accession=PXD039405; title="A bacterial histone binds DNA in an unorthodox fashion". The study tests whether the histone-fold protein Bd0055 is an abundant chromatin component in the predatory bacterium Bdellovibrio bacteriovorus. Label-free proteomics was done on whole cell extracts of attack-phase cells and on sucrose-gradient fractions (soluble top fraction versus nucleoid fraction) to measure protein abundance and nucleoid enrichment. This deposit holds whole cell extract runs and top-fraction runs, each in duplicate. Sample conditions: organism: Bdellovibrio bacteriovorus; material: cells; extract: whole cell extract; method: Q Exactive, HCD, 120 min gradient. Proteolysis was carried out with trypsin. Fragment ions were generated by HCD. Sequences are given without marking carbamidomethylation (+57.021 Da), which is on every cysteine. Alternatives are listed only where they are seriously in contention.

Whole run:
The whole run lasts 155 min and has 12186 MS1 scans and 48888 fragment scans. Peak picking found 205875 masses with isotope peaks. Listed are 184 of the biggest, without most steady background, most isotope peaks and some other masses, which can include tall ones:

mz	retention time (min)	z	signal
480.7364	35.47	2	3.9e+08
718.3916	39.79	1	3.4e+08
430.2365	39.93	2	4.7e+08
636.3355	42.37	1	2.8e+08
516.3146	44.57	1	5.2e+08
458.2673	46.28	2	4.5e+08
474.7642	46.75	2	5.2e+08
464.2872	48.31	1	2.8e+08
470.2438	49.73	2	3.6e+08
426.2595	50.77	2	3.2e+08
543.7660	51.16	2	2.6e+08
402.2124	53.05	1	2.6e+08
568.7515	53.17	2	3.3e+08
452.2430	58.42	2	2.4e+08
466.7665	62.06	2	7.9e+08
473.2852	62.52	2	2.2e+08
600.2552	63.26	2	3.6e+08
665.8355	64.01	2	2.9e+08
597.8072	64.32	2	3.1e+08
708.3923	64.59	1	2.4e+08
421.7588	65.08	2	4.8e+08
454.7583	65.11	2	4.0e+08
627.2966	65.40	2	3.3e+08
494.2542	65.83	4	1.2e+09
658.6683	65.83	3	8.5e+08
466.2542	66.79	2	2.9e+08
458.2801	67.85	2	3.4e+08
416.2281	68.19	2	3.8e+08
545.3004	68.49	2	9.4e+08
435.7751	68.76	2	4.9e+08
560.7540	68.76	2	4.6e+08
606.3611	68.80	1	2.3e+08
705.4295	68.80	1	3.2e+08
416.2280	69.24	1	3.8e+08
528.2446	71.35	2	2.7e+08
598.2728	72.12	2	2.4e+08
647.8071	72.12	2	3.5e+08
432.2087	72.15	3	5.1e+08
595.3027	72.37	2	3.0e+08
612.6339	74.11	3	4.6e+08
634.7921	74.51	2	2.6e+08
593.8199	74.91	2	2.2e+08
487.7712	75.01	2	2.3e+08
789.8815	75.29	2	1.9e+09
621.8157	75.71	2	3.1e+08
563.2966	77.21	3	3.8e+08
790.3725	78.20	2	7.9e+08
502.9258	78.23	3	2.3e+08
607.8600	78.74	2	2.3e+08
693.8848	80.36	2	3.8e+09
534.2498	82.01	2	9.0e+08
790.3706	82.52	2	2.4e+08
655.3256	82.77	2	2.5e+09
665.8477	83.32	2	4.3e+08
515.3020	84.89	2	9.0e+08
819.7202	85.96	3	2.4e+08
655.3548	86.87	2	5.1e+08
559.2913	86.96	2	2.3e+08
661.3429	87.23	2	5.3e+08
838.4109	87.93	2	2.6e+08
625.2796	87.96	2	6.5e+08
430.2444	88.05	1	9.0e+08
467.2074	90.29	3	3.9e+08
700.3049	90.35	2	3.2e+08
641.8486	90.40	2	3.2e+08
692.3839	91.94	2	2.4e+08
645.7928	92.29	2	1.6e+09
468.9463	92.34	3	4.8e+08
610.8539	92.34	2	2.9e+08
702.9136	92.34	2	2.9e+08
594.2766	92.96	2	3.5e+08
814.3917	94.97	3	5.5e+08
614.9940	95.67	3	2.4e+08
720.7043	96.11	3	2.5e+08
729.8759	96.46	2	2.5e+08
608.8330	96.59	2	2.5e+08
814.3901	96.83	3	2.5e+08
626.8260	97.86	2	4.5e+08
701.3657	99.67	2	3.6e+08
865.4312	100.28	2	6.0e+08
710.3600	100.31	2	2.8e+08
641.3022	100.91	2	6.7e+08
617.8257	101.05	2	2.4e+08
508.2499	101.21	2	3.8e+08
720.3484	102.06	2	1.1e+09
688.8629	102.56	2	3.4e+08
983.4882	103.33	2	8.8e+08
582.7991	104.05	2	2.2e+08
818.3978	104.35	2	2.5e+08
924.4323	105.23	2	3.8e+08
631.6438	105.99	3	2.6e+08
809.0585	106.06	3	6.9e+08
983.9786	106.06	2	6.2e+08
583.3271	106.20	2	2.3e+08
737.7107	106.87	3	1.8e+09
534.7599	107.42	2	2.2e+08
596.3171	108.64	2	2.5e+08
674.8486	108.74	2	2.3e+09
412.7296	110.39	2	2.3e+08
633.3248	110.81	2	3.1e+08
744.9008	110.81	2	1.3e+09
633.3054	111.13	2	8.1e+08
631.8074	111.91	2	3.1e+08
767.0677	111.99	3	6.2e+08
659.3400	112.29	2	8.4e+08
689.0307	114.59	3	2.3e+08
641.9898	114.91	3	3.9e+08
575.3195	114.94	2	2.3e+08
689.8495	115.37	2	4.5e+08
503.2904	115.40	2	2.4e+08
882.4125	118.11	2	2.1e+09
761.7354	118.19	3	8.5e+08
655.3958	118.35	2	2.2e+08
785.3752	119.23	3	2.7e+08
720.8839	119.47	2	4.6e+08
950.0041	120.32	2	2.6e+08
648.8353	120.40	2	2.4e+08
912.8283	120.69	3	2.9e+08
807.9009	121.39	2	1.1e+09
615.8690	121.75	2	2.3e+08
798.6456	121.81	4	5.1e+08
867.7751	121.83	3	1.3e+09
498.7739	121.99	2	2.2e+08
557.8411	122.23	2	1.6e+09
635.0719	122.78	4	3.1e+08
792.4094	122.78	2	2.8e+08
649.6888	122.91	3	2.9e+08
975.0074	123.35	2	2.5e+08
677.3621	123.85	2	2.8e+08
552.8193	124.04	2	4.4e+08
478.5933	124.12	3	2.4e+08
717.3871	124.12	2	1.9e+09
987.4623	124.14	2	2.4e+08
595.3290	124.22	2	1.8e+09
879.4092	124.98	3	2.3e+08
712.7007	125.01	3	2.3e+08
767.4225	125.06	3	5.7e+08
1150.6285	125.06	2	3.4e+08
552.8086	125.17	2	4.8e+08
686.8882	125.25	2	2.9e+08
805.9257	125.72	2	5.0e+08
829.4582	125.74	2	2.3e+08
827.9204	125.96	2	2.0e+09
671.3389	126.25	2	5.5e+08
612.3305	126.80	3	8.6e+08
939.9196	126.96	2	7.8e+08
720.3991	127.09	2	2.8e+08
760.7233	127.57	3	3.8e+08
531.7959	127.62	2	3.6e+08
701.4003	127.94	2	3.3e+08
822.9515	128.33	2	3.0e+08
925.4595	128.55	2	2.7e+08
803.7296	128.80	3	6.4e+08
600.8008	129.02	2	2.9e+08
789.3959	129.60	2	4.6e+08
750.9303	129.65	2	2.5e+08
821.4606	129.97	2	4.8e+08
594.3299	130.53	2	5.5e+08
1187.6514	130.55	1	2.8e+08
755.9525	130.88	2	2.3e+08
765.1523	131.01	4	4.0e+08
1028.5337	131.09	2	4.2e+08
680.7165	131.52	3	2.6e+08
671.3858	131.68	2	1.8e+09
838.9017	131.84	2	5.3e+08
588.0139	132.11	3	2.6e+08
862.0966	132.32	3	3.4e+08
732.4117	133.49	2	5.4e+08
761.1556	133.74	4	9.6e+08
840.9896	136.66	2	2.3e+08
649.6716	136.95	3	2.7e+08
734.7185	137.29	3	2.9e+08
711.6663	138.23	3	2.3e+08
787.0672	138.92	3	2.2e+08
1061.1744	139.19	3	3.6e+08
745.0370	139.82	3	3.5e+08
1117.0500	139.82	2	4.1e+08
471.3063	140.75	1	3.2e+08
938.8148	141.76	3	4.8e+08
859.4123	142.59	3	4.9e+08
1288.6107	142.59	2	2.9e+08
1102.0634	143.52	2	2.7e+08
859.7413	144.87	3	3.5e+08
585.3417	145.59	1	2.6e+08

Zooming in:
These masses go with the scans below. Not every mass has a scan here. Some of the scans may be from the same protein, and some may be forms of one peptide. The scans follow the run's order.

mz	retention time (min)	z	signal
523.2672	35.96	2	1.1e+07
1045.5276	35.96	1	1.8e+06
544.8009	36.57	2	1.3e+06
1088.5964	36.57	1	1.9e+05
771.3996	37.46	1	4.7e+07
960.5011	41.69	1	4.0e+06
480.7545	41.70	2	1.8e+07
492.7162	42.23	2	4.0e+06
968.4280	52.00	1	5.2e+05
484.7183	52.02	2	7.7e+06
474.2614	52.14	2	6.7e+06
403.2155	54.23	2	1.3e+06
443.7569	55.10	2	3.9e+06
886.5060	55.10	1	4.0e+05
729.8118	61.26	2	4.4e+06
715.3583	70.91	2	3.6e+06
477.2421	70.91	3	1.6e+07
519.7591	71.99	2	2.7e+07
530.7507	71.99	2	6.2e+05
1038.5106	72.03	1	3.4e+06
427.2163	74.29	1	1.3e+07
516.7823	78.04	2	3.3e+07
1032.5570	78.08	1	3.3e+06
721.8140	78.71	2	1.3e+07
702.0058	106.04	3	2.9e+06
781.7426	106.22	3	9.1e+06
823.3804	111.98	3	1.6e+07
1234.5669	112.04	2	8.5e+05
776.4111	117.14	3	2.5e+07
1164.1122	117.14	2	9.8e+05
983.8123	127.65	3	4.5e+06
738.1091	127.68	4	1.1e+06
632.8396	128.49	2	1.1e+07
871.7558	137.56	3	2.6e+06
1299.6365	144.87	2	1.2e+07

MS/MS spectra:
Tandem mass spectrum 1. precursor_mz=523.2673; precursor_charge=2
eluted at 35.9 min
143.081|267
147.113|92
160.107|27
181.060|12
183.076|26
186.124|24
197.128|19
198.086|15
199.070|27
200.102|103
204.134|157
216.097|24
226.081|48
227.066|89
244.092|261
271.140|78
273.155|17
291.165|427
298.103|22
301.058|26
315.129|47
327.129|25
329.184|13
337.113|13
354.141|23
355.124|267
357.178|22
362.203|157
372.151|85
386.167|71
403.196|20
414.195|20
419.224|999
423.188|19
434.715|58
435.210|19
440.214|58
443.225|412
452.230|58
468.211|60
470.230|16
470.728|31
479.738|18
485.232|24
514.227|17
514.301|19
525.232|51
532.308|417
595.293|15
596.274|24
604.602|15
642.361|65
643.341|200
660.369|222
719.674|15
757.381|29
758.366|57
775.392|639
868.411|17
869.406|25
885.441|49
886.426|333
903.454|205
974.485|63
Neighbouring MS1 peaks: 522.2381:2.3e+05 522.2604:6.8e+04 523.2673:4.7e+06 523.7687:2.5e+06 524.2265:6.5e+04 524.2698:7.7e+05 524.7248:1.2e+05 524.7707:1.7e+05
What each peak is:
b2: 143.081
y1: 147.113
y2-H2O: 186.124
internal-GAS-H2O: 198.086
internal-AQ: 200.102
y2: 204.134
internal-GAS: 216.097
internal-QD: 244.092
b3: 271.140
y3-H2O: 273.155
y3: 291.165
internal-AQD: 315.129
internal-IGAS: 329.184
internal-DQI: 357.178
y4: 362.203
internal-QDQ: 372.151
b4: 386.167
internal-DQIG: 414.195
y5: 419.224
y9-H2O 2+: 443.225
y9 2+: 452.230
internal-QDQI: 485.232
b5: 514.227
y6-H2O: 514.301
y6: 532.308
y7-H2O: 642.361
y7-NH3: 643.341
y7: 660.369
y8-H2O: 757.381
y8-NH3: 758.366
y8: 775.392
y9-H2O: 885.441
y9-NH3: 886.426
y9: 903.454
y10: 974.485
Rank 1: AAQDQIGASGK
How sure: secure
Protein: oxoglutarate dehydrogenase (succinyl-transferring) (sucA, Q6MJP2)

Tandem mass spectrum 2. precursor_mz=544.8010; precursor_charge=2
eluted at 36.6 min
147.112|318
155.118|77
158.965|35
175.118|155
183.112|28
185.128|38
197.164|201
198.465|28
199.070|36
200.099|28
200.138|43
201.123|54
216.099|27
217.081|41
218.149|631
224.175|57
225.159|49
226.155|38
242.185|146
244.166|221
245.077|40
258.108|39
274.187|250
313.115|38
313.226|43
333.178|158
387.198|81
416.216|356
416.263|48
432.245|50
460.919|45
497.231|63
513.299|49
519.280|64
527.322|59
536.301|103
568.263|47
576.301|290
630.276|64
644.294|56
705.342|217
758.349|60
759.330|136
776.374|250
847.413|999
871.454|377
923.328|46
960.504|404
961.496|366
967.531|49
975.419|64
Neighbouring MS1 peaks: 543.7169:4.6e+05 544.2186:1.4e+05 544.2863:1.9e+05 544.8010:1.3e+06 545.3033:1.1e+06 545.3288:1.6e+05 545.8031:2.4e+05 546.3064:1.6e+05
What each peak is:
y1: 147.112
internal-LA: 185.128
y2-H2O: 200.138
y2-NH3: 201.123
y2: 218.149
b2-H2O: 224.175
b2-NH3: 225.159
b2: 242.185
internal-AEG: 258.108
b3: 313.226
y3: 333.178
y4: 432.245
b5: 513.299
y5: 519.280
y6: 576.301
y7: 705.342
y8: 776.374
y9: 847.413
b9: 871.454
y10: 960.504
Rank 1: KLAAEGSVDAK
How sure: secure
Protein: oxoglutarate dehydrogenase (succinyl-transferring) (sucA, Q6MJP2)

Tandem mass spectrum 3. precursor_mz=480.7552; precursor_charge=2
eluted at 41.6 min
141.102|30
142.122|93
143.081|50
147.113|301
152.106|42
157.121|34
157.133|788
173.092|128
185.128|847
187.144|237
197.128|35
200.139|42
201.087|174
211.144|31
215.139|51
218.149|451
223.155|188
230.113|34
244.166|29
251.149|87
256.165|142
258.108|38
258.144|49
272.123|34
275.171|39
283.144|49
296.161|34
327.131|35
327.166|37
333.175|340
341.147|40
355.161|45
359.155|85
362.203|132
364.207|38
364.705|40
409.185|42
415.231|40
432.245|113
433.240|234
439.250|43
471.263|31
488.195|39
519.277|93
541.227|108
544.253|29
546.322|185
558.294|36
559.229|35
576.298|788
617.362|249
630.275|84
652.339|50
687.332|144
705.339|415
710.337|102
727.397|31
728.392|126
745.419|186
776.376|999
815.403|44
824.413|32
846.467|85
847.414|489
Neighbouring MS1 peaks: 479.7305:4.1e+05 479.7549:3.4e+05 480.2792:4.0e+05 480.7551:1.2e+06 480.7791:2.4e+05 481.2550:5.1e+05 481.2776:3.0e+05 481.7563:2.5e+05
Relative to scan 2, the neutral mass is about 128.09 Da lighter. Recurring here: that scan's y2, y3, y4, y5, y6, y7, y8 and y9. Moved by the same mass: scan 2's b3 to 185.128 (b2 here).
What each peak is:
internal-AA: 143.081
y1: 147.113
a2: 157.133
internal-AE-CO: 173.092
b2: 185.128
y2-H2O: 200.139
internal-AE: 201.087
y2: 218.149
b3: 256.165
internal-AEG: 258.108
internal-AAE: 272.123
y3: 333.175
internal-GSVD: 359.155
y4: 432.245
y5: 519.277
y6: 576.298
y7-H2O: 687.332
y7: 705.339
y8: 776.376
y9: 847.414
Rank 1: LAAEGSVDAK
How sure: secure
Protein: oxoglutarate dehydrogenase (succinyl-transferring) (sucA, Q6MJP2)
Probable co-eluting peptide: LTQAIASQK (2+, m/z 480.28): b2 215.139, y2 275.171, y3 362.203, y4 433.240, y5 546.322, y6 617.362, y7 745.419, y8 846.467

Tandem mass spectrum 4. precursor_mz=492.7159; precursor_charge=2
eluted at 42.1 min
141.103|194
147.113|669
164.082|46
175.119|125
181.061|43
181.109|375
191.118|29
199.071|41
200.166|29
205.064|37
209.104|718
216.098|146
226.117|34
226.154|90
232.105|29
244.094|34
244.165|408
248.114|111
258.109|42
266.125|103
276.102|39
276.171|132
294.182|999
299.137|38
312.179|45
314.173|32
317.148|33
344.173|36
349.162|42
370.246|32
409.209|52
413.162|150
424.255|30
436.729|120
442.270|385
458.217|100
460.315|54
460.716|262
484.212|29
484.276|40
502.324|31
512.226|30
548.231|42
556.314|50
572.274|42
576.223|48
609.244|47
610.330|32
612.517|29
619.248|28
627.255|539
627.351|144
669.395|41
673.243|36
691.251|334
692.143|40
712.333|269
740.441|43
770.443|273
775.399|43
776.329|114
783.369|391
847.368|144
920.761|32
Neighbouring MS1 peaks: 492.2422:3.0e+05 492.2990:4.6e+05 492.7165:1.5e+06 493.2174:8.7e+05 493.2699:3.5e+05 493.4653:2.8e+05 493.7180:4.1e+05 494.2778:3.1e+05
What each peak is:
y1: 147.113
a2: 181.109
internal-GM[+15.9949]: 205.064
b2: 209.104
b3-H2O: 248.114
b3: 266.125
internal-AGM[+15.9949]: 276.102
y2-H2O: 276.171
y2: 294.182
b4-CH4SO: 349.162
y3: 409.209
b4: 413.162
precursor-CH4SO 2+: 460.716
b5-CH4SO: 512.226
a5: 548.231
y4: 572.274
b5: 576.223
b6-CH4SO: 627.255
b6-H2O: 673.243
b6: 691.251
y6-CH4SO: 712.333
y6: 776.329
y7-CH4SO: 783.369
y7: 847.368
Rank 1: HAGM[+15.9949]YDFK
How sure: secure
Protein: oxoglutarate dehydrogenase (succinyl-transferring) (sucA, Q6MJP2)
Probable co-eluting peptide: SQTINPPTK (2+, m/z 493.27): b2 216.098, b3 317.148, y4 442.270, y5 556.314, y6 669.395, y7 770.443

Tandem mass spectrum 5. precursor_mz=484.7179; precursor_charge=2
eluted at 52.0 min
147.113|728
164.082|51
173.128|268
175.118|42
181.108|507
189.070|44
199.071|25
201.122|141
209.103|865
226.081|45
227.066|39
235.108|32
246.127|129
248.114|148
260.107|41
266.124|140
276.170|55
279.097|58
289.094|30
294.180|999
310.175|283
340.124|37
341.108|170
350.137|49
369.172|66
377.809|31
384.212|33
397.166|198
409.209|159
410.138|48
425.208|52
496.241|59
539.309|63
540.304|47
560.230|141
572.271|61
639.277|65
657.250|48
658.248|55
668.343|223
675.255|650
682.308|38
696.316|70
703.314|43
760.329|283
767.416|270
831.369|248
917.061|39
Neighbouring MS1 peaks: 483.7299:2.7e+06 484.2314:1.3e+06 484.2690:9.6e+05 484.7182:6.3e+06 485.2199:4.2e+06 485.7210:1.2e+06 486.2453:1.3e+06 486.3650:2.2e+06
Compared with scan 4, this peptide measures about 16.00 Da lighter. Recurring here: that scan's b2, b3, y1, y2, y3 and y4. Moved by the same mass: scan 4's b4 to 397.166, b5 to 560.230, b6 to 675.255, y6 to 760.329, y7 to 831.369.
What each peak is:
y1: 147.113
a2: 181.108
internal-GM: 189.070
b2: 209.103
b3-H2O: 248.114
internal-AGM: 260.107
b3: 266.124
y2-H2O: 276.170
internal-YD: 279.097
y2: 294.180
a4: 369.172
b4: 397.166
y3: 409.209
internal-MYD: 410.138
b5: 560.230
y4: 572.271
b6-H2O: 657.250
b6: 675.255
y5: 703.314
y6: 760.329
y7: 831.369
Rank 1: HAGMYDFK
How sure: secure
Protein: oxoglutarate dehydrogenase (succinyl-transferring) (sucA, Q6MJP2)

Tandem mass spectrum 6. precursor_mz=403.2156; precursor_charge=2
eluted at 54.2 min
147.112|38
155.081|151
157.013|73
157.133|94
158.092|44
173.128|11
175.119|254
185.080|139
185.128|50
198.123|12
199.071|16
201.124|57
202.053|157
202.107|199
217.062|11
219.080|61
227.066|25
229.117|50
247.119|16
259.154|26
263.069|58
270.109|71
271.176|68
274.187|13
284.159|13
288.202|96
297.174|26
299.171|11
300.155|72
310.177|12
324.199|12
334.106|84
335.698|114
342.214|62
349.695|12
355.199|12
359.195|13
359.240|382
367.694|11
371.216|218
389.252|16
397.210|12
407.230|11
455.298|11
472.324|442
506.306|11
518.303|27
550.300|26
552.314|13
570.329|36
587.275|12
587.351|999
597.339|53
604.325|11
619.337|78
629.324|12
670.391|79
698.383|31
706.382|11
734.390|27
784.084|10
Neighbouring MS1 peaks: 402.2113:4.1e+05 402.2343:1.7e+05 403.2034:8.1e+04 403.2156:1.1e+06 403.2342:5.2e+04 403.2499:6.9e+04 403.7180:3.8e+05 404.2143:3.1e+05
What each peak is:
b2-CH4SO: 155.081
internal-IA-CO: 157.133
y1-NH3: 158.092
y1: 175.119
internal-IA: 185.128
internal-DI-CO: 201.124
b2: 219.080
internal-DI: 229.117
internal-M[+15.9949]D: 263.069
b3-CH4SO: 270.109
y2-NH3: 271.176
y2: 288.202
internal-DIA: 300.155
b3: 334.106
y6-CH4SO 2+: 335.698
y3-NH3: 342.214
y3: 359.240
y6 2+: 367.694
precursor-CH4SO 2+: 371.216
y4-NH3: 455.298
y4: 472.324
y5-NH3: 570.329
y5: 587.351
y6-CH4SO: 670.391
y6: 734.390
Rank 1: AM[+15.9949]DIALR
How sure: uncertain
Other contenders: AM[+15.9949]DIAIR (uncertain)
I/L variants: identical fragment masses.
Protein: oxoglutarate dehydrogenase (succinyl-transferring) (sucA, Q6MJP2)

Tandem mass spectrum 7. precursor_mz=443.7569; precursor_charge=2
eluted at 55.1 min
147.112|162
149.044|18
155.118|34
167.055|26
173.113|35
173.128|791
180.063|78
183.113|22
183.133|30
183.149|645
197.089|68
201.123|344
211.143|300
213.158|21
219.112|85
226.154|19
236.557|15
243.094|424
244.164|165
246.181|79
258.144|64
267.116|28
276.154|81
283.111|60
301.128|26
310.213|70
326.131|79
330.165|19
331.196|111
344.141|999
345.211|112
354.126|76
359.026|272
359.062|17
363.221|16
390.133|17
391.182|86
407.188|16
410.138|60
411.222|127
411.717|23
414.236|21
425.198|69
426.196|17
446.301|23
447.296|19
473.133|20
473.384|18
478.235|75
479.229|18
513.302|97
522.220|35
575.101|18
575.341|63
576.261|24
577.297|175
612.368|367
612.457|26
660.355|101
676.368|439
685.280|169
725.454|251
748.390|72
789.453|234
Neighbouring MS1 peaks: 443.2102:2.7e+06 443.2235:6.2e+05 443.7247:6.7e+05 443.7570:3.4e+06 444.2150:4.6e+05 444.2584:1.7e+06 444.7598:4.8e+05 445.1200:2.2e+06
What each peak is:
y1: 147.112
a2: 183.149
b2: 211.143
y2-H2O: 226.154
y2: 244.164
b3: 310.213
y3: 331.196
y4-CH4SO: 414.236
y4: 478.235
y5-CH4SO: 513.302
y5: 577.297
y6-CH4SO: 612.368
y6: 676.368
y7-CH4SO: 725.454
y7: 789.453
Rank 1: PLVVM[+15.9949]SPK
How sure: secure
Protein: oxoglutarate dehydrogenase (succinyl-transferring) (sucA, Q6MJP2)

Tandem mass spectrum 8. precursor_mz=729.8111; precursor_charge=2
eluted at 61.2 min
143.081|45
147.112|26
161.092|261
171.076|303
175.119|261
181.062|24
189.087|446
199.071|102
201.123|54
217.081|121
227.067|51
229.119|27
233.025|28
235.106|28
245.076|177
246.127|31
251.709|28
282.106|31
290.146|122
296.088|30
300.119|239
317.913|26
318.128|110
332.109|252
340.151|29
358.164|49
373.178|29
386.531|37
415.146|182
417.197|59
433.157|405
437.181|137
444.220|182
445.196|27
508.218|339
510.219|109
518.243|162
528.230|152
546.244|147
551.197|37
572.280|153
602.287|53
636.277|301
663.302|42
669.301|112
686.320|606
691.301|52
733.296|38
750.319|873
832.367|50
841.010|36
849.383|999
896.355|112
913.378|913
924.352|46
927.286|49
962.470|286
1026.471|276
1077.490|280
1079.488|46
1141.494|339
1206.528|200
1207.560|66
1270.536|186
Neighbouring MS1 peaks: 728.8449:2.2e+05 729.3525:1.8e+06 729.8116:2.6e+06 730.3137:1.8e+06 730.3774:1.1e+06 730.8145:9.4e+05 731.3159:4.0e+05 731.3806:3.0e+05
What each peak is:
a2: 161.092
b2-H2O: 171.076
y1: 175.119
b2: 189.087
internal-SE-H2O: 199.071
internal-DL-CO: 201.123
internal-SE: 217.081
internal-ED-H2O: 227.067
internal-DL: 229.119
internal-ED: 245.076
y2: 290.146
b3-H2O: 300.119
b3: 318.128
internal-SED: 332.109
b4-H2O: 415.146
b4: 433.157
y3: 437.181
y4-CH4SO: 444.220
internal-SEDL: 445.196
y4: 508.218
a5: 518.243
b5-H2O: 528.230
b5: 546.244
y5-CH4SO: 572.280
y5: 636.277
y6-CH4SO: 686.320
y6-NH3: 733.296
y6: 750.319
y7-CH4SO: 849.383
y7-NH3: 896.355
y7: 913.378
y8-CH4SO: 962.470
y8: 1026.471
y9-CH4SO: 1077.490
y9: 1141.494
y10: 1270.536
Rank 1: TSEDLYNQAM[+15.9949]DR
How sure: secure
Protein: oxoglutarate dehydrogenase (succinyl-transferring) (sucA, Q6MJP2)

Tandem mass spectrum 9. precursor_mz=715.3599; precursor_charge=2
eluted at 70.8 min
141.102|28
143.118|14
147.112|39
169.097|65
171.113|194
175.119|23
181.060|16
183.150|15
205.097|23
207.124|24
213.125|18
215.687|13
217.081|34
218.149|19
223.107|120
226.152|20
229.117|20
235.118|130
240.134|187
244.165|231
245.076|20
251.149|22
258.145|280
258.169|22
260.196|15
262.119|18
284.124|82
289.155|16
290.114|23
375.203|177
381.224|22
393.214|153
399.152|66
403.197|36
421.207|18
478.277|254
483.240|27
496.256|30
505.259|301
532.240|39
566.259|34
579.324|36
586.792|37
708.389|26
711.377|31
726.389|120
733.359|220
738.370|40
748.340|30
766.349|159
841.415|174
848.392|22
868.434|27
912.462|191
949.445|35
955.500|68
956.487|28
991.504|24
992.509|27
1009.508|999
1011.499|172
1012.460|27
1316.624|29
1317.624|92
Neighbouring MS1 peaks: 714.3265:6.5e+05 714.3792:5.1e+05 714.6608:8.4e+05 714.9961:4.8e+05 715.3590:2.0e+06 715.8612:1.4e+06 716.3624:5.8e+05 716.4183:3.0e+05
What each peak is:
internal-PA-CO: 141.102
a2: 143.118
y1: 147.112
internal-PA: 169.097
b2: 171.113
internal-PH-CO: 207.124
y2-H2O: 226.152
internal-PH: 235.118
b3-H2O: 240.134
y2: 244.165
b3: 258.145
internal-PAD: 284.124
y3: 381.224
a4: 393.214
b4-H2O: 403.197
b4: 421.207
y4: 478.277
y9-H2O 2+: 496.256
y9 2+: 505.259
internal-PADFT: 532.240
y5: 579.324
y10 2+: 586.792
y6-H2O: 708.389
y6: 726.389
y7: 841.415
y8: 912.462
y9-H2O: 991.504
y9-H2O isotope: 992.509
y9: 1009.508
y12: 1316.624
Rank 1: IGSYPADFTPHPK
How sure: secure
Protein: oxoglutarate dehydrogenase (succinyl-transferring) (sucA, Q6MJP2)

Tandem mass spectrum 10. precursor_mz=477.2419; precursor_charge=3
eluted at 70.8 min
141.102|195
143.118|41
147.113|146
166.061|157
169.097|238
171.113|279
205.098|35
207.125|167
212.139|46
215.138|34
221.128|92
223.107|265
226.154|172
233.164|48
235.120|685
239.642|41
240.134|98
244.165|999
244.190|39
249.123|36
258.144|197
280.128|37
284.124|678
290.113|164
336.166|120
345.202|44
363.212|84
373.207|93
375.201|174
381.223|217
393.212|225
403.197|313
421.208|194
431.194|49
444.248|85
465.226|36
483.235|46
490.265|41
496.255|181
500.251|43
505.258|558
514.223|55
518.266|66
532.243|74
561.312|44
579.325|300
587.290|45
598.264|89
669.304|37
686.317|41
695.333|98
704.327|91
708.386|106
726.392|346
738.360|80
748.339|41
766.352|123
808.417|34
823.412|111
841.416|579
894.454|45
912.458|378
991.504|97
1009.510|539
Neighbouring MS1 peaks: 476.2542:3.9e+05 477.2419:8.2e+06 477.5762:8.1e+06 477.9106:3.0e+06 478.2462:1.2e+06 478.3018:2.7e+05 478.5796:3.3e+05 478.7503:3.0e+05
The same neutral mass as scan 9, at another charge and at about the same time. Recurring here: scan 9's y2, y3, y5, y6, y7, y8, y9 and y9 2+.
What each peak is:
internal-PA-CO: 141.102
a2: 143.118
y1: 147.113
internal-PA: 169.097
b2: 171.113
internal-PH-CO: 207.125
internal-FT-CO: 221.128
y2-H2O: 226.154
internal-PH: 235.120
y4 2+: 239.642
b3-H2O: 240.134
y2: 244.165
internal-FT: 249.123
b3: 258.144
internal-PAD: 284.124
internal-TPH: 336.166
y3-H2O: 363.212
y3: 381.223
a4: 393.212
b4-H2O: 403.197
b4: 421.208
internal-PADF: 431.194
internal-FTPH: 483.235
a5: 490.265
y9-H2O 2+: 496.255
b5-H2O: 500.251
y9 2+: 505.258
b5: 518.266
internal-PADFT: 532.243
y5-H2O: 561.312
y5: 579.325
b7-H2O: 686.317
b7: 704.327
y6-H2O: 708.386
y6: 726.392
y7-H2O: 823.412
y7: 841.416
y8-H2O: 894.454
y8: 912.458
y9-H2O: 991.504
y9: 1009.510
Rank 1: IGSYPADFTPHPK
How sure: secure
Protein: oxoglutarate dehydrogenase (succinyl-transferring) (sucA, Q6MJP2)

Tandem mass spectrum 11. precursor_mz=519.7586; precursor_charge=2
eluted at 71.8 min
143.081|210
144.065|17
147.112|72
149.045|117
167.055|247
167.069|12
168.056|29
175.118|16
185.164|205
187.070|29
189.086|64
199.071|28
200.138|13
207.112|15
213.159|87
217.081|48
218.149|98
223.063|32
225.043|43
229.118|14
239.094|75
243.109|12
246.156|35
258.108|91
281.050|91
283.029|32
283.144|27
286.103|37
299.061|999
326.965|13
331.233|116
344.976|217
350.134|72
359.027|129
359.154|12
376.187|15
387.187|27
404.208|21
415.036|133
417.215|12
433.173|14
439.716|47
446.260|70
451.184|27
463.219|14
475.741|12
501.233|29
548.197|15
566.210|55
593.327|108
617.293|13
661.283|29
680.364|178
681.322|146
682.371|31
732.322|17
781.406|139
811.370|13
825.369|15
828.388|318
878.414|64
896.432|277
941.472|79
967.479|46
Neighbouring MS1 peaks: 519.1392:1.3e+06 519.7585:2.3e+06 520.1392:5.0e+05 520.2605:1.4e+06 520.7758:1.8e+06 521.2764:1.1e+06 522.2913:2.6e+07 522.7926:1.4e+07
What each peak is:
b2: 143.081
y1: 147.112
y2-H2O: 200.138
y2: 218.149
b3: 258.108
y3: 331.233
internal-SFD: 350.134
b4: 359.154
internal-FDL: 376.187
y8-H2O 2+: 439.716
y4: 446.260
internal-DTSF: 451.184
internal-SFDL: 463.219
y5: 593.327
y6: 680.364
y7: 781.406
y8: 896.432
Rank 1: AADTSFDLAK
How sure: secure
Protein: oxoglutarate dehydrogenase (succinyl-transferring) (sucA, Q6MJP2)

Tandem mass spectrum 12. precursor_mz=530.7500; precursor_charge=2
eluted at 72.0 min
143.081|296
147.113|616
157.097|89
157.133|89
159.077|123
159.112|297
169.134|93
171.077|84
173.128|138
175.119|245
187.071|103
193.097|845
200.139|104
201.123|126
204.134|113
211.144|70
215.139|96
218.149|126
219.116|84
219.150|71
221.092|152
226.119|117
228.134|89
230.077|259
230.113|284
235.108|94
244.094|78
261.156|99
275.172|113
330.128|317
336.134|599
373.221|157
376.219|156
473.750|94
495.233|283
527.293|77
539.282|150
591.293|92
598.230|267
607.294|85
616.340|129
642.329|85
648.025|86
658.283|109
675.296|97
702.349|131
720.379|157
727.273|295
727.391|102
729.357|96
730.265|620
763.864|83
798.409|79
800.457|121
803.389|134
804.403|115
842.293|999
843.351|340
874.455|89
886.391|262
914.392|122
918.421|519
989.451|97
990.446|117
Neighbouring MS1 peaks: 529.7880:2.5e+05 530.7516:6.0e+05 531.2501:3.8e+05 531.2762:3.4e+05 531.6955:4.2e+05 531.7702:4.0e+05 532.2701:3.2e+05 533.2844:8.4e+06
Compared with scan 11, this peptide measures about 21.98 Da heavier. The peaks in common include scan 11's b2, y1 and y2. Shifted by that mass: scan 11's y6 to 702.349, y7 to 803.389, y8 to 918.421.
What each peak is:
b2: 143.081
y1: 147.113
y2-H2O: 200.139
y2-NH3: 201.123
y2: 218.149
a3: 230.113
y9 2+: 495.233
y6: 702.349
b7: 730.265
y7: 803.389
b8: 843.351
a9: 886.391
b9: 914.392
y8: 918.421
y9: 989.451
Rank 1: AADTSFDLAK with a sodium ion in place of a proton (+21.982 Da); the site is not settled
How sure: probable
Protein: oxoglutarate dehydrogenase (succinyl-transferring) (sucA, Q6MJP2)

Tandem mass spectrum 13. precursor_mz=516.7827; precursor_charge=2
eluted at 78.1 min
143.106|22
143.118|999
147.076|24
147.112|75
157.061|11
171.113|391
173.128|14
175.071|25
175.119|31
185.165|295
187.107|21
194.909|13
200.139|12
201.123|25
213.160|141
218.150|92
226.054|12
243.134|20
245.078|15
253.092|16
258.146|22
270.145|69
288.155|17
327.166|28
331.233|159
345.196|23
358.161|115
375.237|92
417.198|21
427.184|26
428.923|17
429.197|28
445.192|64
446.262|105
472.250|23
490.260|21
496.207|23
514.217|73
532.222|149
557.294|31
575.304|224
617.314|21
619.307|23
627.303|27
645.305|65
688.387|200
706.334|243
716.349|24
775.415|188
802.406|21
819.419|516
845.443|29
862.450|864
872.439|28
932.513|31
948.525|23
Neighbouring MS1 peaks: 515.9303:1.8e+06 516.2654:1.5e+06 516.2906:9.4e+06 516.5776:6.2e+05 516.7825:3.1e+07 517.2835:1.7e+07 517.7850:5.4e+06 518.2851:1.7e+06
What each peak is:
a2: 143.118
internal-SS-CO: 147.076
y1: 147.112
internal-SS-H2O: 157.061
b2: 171.113
internal-SS: 175.071
internal-VS: 187.107
y2-H2O: 200.139
y2-NH3: 201.123
y2: 218.150
internal-IE: 243.134
internal-ED: 245.078
b3: 258.146
y5 2+: 288.155
b4-H2O: 327.166
y3: 331.233
internal-IED: 358.161
internal-SSIE: 417.198
internal-EDLA: 429.197
internal-SIED: 445.192
y4: 446.262
y5-H2O: 557.294
y5: 575.304
y6: 688.387
y7: 775.415
y8: 862.450
Rank 1: AVSSIEDLAK
How sure: secure
Protein: oxoglutarate dehydrogenase (succinyl-transferring) (sucA, Q6MJP2)

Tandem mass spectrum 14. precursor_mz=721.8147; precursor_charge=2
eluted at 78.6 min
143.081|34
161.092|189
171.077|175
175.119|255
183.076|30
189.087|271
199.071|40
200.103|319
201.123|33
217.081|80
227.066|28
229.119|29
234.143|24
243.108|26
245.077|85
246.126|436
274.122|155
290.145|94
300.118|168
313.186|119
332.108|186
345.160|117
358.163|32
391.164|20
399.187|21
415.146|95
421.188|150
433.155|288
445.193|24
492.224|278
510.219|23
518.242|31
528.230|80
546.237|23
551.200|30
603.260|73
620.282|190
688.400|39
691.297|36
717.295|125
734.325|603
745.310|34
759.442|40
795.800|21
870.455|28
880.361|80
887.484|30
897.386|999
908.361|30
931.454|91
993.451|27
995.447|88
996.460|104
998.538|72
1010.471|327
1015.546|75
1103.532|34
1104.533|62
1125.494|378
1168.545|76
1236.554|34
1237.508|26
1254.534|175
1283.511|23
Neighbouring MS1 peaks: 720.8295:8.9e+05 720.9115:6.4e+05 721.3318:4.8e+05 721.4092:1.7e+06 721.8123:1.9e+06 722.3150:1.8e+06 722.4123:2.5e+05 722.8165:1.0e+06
Relative to scan 8, this peptide measures about 15.99 Da lighter. Recurring here: that scan's b2, b4, b5, y1 and y2. Moved by the same mass: scan 8's y3 to 421.188, y4 to 492.224, y5 to 620.282, y6 to 734.325, y7 to 897.386.
What each peak is:
a2: 161.092
b2-H2O: 171.077
y1: 175.119
b2: 189.087
internal-SE-H2O: 199.071
internal-QA: 200.103
internal-DL-CO: 201.123
internal-SE: 217.081
internal-ED-H2O: 227.066
internal-DL: 229.119
internal-NQ: 243.108
internal-ED: 245.077
y2: 290.145
b3-H2O: 300.118
internal-SED: 332.108
internal-EDL: 358.163
b4-H2O: 415.146
y3: 421.188
b4: 433.155
internal-SEDL: 445.193
y4: 492.224
a5: 518.242
b5-H2O: 528.230
b5: 546.237
y5-NH3: 603.260
y5: 620.282
b6-H2O: 691.297
y6-NH3: 717.295
y6: 734.325
y7-NH3: 880.361
y7: 897.386
y8-NH3: 993.451
y8: 1010.471
y9: 1125.494
y10-NH3: 1237.508
y10: 1254.534
Rank 1: TSEDLYNQAMDR
How sure: secure
Protein: oxoglutarate dehydrogenase (succinyl-transferring) (sucA, Q6MJP2)

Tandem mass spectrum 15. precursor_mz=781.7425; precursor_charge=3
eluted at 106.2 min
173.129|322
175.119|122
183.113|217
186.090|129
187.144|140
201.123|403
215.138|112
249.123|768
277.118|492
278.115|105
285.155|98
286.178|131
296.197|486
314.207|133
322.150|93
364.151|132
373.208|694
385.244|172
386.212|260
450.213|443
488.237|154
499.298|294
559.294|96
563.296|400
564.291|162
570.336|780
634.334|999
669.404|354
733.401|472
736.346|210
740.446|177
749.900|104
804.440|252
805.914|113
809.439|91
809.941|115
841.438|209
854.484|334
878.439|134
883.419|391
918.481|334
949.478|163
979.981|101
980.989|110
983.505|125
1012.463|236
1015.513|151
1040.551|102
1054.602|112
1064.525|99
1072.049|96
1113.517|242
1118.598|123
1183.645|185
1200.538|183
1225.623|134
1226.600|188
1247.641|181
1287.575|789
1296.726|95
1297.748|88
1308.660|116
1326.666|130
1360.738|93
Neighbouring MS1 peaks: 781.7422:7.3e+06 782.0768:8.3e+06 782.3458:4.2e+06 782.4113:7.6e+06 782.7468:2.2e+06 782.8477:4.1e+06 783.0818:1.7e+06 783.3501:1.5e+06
What each peak is:
a2: 173.129
y1: 175.119
b2-H2O: 183.113
internal-TL-CO: 187.144
b2: 201.123
internal-TL: 215.138
internal-YN: 278.115
internal-VNA: 285.155
internal-TLA: 286.178
b3-H2O: 296.197
b3: 314.207
internal-PSH: 322.150
b4: 385.244
y4-CH4SO: 386.212
y4: 450.213
y5-CH4SO: 499.298
y5: 563.296
y6-CH4SO: 570.336
y6: 634.334
y7-CH4SO: 669.404
y7: 733.401
y8-CH4SO: 740.446
y8: 804.440
b15 2+: 805.914
y16-CH4SO 2+: 809.439
y16-CH4SO 2+ isotope: 809.941
y16 2+: 841.438
y9-CH4SO: 854.484
y9: 918.481
y19-CH4SO 2+: 983.505
y19 2+: 1015.513
y11-CH4SO: 1054.602
y20 2+: 1072.049
y11: 1118.598
y12-CH4SO: 1183.645
b11: 1225.623
y12: 1247.641
y13-CH4SO: 1296.726
b12-H2O: 1308.660
b12: 1326.666
Rank 1: VTLAYNPSHLETVNAVALGM[+15.9949]AR
How sure: secure
Protein: oxoglutarate dehydrogenase (succinyl-transferring) (sucA, Q6MJP2)

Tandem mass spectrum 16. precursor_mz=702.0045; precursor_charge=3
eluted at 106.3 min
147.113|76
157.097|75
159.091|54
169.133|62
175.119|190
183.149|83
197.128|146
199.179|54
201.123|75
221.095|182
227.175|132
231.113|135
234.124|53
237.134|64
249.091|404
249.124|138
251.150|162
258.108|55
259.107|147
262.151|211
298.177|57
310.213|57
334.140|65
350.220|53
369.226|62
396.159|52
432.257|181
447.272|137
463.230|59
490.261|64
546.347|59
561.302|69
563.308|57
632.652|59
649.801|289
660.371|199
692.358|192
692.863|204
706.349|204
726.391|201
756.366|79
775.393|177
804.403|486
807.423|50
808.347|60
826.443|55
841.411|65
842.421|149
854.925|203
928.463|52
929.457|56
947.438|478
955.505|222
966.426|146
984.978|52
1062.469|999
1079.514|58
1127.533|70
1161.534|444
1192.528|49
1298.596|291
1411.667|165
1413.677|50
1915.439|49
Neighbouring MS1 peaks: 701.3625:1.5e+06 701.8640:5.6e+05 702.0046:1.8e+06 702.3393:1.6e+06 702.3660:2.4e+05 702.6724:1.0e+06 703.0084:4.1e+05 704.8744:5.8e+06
What each peak is:
internal-PV-CO: 169.133
y1: 175.119
internal-PV: 197.128
a2: 221.095
internal-TF-H2O: 231.113
internal-HV: 237.134
b2: 249.091
internal-TF: 249.124
internal-LH: 251.150
internal-TPV: 298.177
internal-PVL: 310.213
internal-VLH: 350.220
b3: 396.159
y4: 432.257
internal-PVLH: 447.272
b8-H2O 2+: 463.230
y5: 561.302
y12 2+: 649.801
y6: 660.371
y13 2+: 706.349
y7: 775.393
y15 2+: 804.403
y16 2+: 854.925
y17 2+: 928.463
y9: 947.438
y10: 1062.469
y11: 1161.534
y12: 1298.596
y13: 1411.667
Rank 1: M[+15.9949]TFTPVLHVN[+0.9840]GDDVESAVR
How sure: secure
Protein: oxoglutarate dehydrogenase (succinyl-transferring) (sucA, Q6MJP2)

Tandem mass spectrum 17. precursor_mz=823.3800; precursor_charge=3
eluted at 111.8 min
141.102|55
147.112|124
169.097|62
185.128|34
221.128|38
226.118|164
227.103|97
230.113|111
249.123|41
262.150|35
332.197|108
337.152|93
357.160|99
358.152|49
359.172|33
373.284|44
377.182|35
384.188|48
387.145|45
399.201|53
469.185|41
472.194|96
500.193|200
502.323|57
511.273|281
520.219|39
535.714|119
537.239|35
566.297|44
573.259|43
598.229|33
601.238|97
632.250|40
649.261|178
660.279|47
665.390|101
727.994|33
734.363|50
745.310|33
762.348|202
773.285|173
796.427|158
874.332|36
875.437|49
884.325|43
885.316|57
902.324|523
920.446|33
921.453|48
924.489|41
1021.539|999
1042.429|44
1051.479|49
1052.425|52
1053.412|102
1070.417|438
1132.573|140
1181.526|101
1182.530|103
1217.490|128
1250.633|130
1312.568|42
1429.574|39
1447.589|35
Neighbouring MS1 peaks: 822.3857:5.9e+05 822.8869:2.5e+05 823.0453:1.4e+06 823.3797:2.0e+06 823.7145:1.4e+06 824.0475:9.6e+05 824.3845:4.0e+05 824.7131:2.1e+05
What each peak is:
internal-PA-CO: 141.102
y1: 147.112
internal-PA: 169.097
internal-FT-CO: 221.128
internal-QP: 226.118
internal-EP: 227.103
internal-TQ: 230.113
internal-FT: 249.123
internal-PQM: 357.160
b3: 358.152
internal-FTQ-H2O: 359.172
y3: 373.284
internal-FTQ: 377.182
b7 2+: 387.145
b4: 472.194
b9 2+: 500.193
y4: 502.323
y8 2+: 511.273
internal-PQMY: 520.219
b10 2+: 535.714
internal-MYEL: 537.239
y9-H2O 2+: 566.297
b5: 601.238
internal-PQMYE: 649.261
y5: 665.390
internal-PQMYEL: 762.348
b7: 773.285
y6: 796.427
a8: 874.332
b8-H2O: 884.325
b8: 902.324
y7: 924.489
y8: 1021.539
a10: 1042.429
b10: 1070.417
y9-NH3: 1132.573
b11: 1217.490
y10: 1250.633
b13-NH3: 1429.574
Rank 1: YGHNEGDEPAFTQPQMYELIK isolated at M+1
How sure: secure
Protein: oxoglutarate dehydrogenase (succinyl-transferring) (sucA, Q6MJP2)

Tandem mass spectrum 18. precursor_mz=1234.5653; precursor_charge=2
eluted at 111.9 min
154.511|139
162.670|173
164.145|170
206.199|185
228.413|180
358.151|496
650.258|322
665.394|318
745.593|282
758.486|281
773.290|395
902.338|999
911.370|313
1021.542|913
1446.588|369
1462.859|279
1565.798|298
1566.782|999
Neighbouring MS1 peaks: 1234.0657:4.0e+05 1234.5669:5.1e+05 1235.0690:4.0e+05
What each peak is:
b3: 358.151
y5: 665.394
b7: 773.290
b8: 902.338
y8: 1021.542
b13: 1446.588
y13: 1565.798
Rank 1: YGHNEGDEPAFTQPQMYELIK isolated at M+1
How sure: probable
Protein: oxoglutarate dehydrogenase (succinyl-transferring) (sucA, Q6MJP2)

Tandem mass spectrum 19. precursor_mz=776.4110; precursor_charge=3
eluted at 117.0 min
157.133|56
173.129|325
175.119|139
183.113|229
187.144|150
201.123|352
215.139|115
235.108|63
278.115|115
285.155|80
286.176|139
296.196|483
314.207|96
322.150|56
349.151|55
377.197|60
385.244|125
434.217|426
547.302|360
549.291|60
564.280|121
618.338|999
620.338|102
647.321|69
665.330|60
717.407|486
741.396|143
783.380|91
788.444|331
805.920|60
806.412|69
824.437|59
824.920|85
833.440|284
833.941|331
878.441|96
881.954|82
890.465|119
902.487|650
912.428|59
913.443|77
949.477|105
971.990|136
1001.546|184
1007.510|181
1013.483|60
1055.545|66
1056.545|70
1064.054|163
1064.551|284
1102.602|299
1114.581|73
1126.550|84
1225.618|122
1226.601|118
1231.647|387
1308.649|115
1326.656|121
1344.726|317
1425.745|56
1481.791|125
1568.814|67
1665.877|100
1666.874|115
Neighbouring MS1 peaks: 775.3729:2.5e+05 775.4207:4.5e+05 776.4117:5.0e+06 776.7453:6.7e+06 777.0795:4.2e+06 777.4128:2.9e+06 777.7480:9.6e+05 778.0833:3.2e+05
Relative to scan 15, this peptide measures about 15.99 Da lighter. The peaks in common include that scan's b2, b3, b4, b11, b12, b15 2+ and y1. Moved by the same mass: scan 15's y4 to 434.217, y5 to 547.302, y6 to 618.338, y7 to 717.407, y8 to 788.444.
What each peak is:
a2: 173.129
y1: 175.119
b2-H2O: 183.113
internal-TL-CO: 187.144
b2: 201.123
internal-TL: 215.139
internal-AY: 235.108
internal-YN: 278.115
internal-VNA: 285.155
internal-TLA: 286.176
b3-H2O: 296.196
b3: 314.207
internal-PSH: 322.150
internal-AYN: 349.151
y3: 377.197
b4: 385.244
y4: 434.217
y5: 547.302
internal-PSHLE: 564.280
y6: 618.338
y7: 717.407
y14 2+: 741.396
y8: 788.444
b15 2+: 805.920
y16-H2O 2+: 824.437
y16-NH3 2+: 824.920
y16 2+: 833.440
y16 2+ isotope: 833.941
b17-H2O 2+: 881.954
y17 2+: 890.465
y9: 902.487
y18 2+: 971.990
y10: 1001.546
y19 2+: 1007.510
y20-NH3 2+: 1055.545
y20 2+: 1064.054
y20 2+ isotope: 1064.551
y11: 1102.602
y21 2+: 1114.581
b11: 1225.618
y12: 1231.647
b12-H2O: 1308.649
b12: 1326.656
y13: 1344.726
b13: 1425.745
y14: 1481.791
y15: 1568.814
y16: 1665.877
y16 isotope: 1666.874
Rank 1: VTLAYNPSHLETVNAVALGMAR
How sure: secure
Protein: oxoglutarate dehydrogenase (succinyl-transferring) (sucA, Q6MJP2)

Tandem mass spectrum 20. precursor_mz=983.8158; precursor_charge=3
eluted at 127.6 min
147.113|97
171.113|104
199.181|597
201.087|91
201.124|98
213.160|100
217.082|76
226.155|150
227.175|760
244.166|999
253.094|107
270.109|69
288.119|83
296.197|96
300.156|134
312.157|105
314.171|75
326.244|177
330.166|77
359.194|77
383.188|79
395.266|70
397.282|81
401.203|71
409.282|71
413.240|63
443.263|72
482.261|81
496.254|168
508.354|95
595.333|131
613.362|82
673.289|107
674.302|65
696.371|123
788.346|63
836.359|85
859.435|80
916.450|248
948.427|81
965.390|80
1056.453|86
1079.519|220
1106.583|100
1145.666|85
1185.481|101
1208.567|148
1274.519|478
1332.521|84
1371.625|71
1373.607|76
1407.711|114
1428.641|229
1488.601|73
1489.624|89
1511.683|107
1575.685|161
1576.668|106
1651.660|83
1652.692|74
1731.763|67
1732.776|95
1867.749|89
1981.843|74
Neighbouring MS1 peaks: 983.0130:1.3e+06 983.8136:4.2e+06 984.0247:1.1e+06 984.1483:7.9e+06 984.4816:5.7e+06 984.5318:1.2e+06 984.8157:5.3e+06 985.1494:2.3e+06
What each peak is:
y1: 147.113
internal-VA: 171.113
a2: 199.181
internal-AE: 201.087
internal-SI: 201.124
internal-LV: 213.160
internal-ES: 217.082
y2-H2O: 226.155
b2: 227.175
y2: 244.166
internal-HD: 253.094
internal-AES-H2O: 270.109
internal-AES: 288.119
internal-VAE: 300.156
internal-ESI-H2O: 312.157
b3: 326.244
internal-ESI: 330.166
y3: 359.194
b4: 397.282
internal-AESI: 401.203
internal-LVAE: 413.240
y4: 496.254
b6: 613.362
y6: 696.371
y13 2+: 788.346
y7: 859.435
y8: 916.450
y9: 1079.519
y10: 1208.567
y11: 1371.625
y12: 1428.641
y13-CH4SO: 1511.683
y13: 1575.685
y15: 1731.763
y15 isotope: 1732.776
Rank 1: LLVAESILSEYGVM[+15.9949]GYEYGYTVHDPK
How sure: secure
Protein: oxoglutarate dehydrogenase (succinyl-transferring) (sucA, Q6MJP2)

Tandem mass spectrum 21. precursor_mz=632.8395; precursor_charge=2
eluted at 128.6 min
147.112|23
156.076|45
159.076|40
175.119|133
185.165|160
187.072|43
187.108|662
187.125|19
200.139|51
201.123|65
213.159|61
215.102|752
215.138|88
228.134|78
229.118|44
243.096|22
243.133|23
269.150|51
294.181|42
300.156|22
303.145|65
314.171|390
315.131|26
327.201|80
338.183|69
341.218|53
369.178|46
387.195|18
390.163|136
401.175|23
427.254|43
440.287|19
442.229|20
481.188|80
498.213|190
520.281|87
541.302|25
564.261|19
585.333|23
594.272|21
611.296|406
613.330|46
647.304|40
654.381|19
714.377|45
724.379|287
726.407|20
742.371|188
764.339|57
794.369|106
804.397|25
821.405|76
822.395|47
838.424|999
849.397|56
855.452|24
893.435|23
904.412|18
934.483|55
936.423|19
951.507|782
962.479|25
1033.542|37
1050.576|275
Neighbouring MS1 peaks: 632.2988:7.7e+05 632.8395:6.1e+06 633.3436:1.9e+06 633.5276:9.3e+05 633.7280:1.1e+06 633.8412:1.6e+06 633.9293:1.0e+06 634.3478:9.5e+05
What each peak is:
y1: 175.119
internal-VI-CO: 185.165
a2: 187.108
internal-IN-CO: 200.139
internal-VI: 213.159
b2: 215.102
internal-IN: 228.134
b3: 314.171
internal-VIN: 327.201
y2: 338.183
internal-INL: 341.218
b4: 427.254
internal-VINL: 440.287
y3-NH3: 481.188
y3: 498.213
b5: 541.302
y4-NH3: 594.272
y4: 611.296
b6: 654.381
y5: 724.379
y6-NH3: 821.405
y6: 838.424
y7-NH3: 934.483
y7: 951.507
y8-NH3: 1033.542
y8: 1050.576
Rank 1: DVVINLICYR
How sure: uncertain
Other contenders: DVVINLLCYR (uncertain)
I/L variants: identical fragment masses.
Protein: oxoglutarate dehydrogenase (succinyl-transferring) (sucA, Q6MJP2)
Probable co-eluting peptide: DAMTDKIEVVFEDEVR (3+, m/z 632.64): b2 187.072, y5 647.304, y6 794.369, y7 893.435, b8 904.412

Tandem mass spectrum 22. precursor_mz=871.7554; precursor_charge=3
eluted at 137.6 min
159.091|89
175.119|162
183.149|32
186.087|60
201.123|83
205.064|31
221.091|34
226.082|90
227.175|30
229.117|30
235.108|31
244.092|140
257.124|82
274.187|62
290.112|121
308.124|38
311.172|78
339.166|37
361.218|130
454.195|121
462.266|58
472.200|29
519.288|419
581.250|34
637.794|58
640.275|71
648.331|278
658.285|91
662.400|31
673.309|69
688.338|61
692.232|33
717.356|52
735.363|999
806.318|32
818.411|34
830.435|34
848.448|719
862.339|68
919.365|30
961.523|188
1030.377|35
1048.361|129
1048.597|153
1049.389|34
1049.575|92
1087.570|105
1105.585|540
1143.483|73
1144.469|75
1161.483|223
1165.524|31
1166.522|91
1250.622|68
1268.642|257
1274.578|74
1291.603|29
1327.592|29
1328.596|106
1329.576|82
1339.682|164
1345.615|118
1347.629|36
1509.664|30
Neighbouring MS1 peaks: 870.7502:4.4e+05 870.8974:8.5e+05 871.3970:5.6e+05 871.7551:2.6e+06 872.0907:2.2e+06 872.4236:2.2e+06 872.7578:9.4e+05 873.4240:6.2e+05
What each peak is:
imm(W): 159.091
y1: 175.119
internal-SL: 201.123
internal-GM[+15.9949]: 205.064
internal-YG: 221.091
b2-H2O: 226.082
internal-LL: 227.175
internal-ID: 229.117
internal-AY: 235.108
b2: 244.092
y2: 274.187
internal-YGS-H2O: 290.112
internal-YGS: 308.124
b3-H2O: 339.166
y3: 361.218
b4-H2O: 454.195
y4: 462.266
b4: 472.200
y5: 519.288
b5-H2O: 640.275
y6: 648.331
b5: 658.285
y7-H2O: 717.356
y7: 735.363
y8-H2O: 830.435
y8: 848.448
b7: 862.339
b8: 919.365
y9: 961.523
y11-H2O: 1087.570
y11: 1105.585
b10-H2O: 1143.483
b10-NH3: 1144.469
b10: 1161.483
y12-H2O: 1250.622
y12: 1268.642
b11: 1274.578
b12-H2O: 1327.592
b12-NH3: 1328.596
y13: 1339.682
b12: 1345.615
Rank 1: ENIDWGM[+15.9949]GELLAYGSLLSEGTSVR
How sure: secure
Protein: oxoglutarate dehydrogenase (succinyl-transferring) (sucA, Q6MJP2)

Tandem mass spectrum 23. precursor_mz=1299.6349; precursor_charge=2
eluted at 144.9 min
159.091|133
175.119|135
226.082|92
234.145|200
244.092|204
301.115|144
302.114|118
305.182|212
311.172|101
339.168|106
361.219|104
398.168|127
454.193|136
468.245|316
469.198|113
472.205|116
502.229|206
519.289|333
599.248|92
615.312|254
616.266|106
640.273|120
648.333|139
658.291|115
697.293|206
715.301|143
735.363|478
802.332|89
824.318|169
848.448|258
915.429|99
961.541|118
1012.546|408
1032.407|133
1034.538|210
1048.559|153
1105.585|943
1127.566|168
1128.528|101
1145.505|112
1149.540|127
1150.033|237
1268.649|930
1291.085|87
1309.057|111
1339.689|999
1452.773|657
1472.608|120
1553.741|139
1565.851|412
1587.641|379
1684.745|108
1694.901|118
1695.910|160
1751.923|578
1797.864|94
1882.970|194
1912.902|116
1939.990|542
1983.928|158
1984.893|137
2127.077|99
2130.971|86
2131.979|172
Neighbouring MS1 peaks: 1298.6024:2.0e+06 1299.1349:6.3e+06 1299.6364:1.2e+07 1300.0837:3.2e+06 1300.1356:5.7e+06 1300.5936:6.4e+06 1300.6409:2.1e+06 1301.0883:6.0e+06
What each peak is:
imm(W): 159.091
y1: 175.119
b2-H2O: 226.082
b2: 244.092
internal-DW: 302.114
b3-H2O: 339.168
y3: 361.219
b4-H2O: 454.193
b4: 472.205
y5: 519.289
b5-H2O: 640.273
y6: 648.333
b5: 658.291
b6-H2O: 697.293
b6: 715.301
y7: 735.363
y8: 848.448
y9: 961.541
b9: 1032.407
y10: 1048.559
y11: 1105.585
b10: 1145.505
y12: 1268.649
y13: 1339.689
y14: 1452.773
y15: 1565.851
y16: 1694.901
y16 isotope: 1695.910
y17: 1751.923
y18: 1882.970
y19: 1939.990
Rank 1: ENIDWGMGELLAYGSLLSEGTSVR isolated at M+1
How sure: secure
Protein: oxoglutarate dehydrogenase (succinyl-transferring) (sucA, Q6MJP2)

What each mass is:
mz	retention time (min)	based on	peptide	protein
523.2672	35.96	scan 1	AAQDQIGASGK	sucA
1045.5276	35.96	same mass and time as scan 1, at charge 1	AAQDQIGASGK	sucA
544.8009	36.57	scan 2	KLAAEGSVDAK	sucA
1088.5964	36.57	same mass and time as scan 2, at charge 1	KLAAEGSVDAK	sucA
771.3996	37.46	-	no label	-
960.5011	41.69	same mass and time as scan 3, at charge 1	LAAEGSVDAK	sucA
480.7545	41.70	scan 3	LAAEGSVDAK	sucA
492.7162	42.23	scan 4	HAGM[+15.9949]YDFK	sucA
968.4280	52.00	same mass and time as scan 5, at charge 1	HAGMYDFK	sucA
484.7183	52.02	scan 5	HAGMYDFK	sucA
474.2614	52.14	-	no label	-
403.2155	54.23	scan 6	AM[+15.9949]DIALR (I or L uncertain)	sucA
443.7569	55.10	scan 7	PLVVM[+15.9949]SPK	sucA
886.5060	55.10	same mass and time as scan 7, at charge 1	PLVVM[+15.9949]SPK	sucA
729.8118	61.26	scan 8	TSEDLYNQAM[+15.9949]DR	sucA
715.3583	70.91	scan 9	IGSYPADFTPHPK	sucA
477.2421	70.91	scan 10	IGSYPADFTPHPK	sucA
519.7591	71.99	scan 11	AADTSFDLAK	sucA
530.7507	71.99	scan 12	AADTSFDLAK with a sodium ion in place of a proton (+21.982 Da) (unlocalised)	sucA
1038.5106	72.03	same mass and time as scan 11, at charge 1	AADTSFDLAK	sucA
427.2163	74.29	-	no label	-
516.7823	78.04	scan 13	AVSSIEDLAK	sucA
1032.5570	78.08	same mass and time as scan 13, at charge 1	AVSSIEDLAK	sucA
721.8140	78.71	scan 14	TSEDLYNQAMDR	sucA
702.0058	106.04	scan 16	M[+15.9949]TFTPVLHVN[+0.9840]GDDVESAVR	sucA
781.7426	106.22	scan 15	VTLAYNPSHLETVNAVALGM[+15.9949]AR	sucA
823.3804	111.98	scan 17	YGHNEGDEPAFTQPQMYELIK isolated at M+1	sucA
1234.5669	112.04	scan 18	YGHNEGDEPAFTQPQMYELIK isolated at M+1	sucA
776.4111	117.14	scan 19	VTLAYNPSHLETVNAVALGMAR	sucA
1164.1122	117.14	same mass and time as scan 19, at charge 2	VTLAYNPSHLETVNAVALGMAR	sucA
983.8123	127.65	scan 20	LLVAESILSEYGVM[+15.9949]GYEYGYTVHDPK	sucA
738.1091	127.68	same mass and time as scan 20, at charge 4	LLVAESILSEYGVM[+15.9949]GYEYGYTVHDPK	sucA
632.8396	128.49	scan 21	DVVINLICYR (I or L uncertain)	sucA
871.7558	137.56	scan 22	ENIDWGM[+15.9949]GELLAYGSLLSEGTSVR	sucA
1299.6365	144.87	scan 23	ENIDWGMGELLAYGSLLSEGTSVR isolated at M+1	sucA

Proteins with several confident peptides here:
- Scans 1, 2, 3, 4, 5, 6, 7, 8, 9, 10, 11, 12, 13, 14, 15, 16, 17, 18, 19, 20, 21, 22 and 23: 16 peptides of oxoglutarate dehydrogenase (succinyl-transferring) (sucA, Q6MJP2). These scans cover residues 278-310, 377-402, 410-419, 421-441, 453-475, 513-522, 530-542, 558-581, 596-603, 620-645, 740-747 and 755-764 of its 901 residues.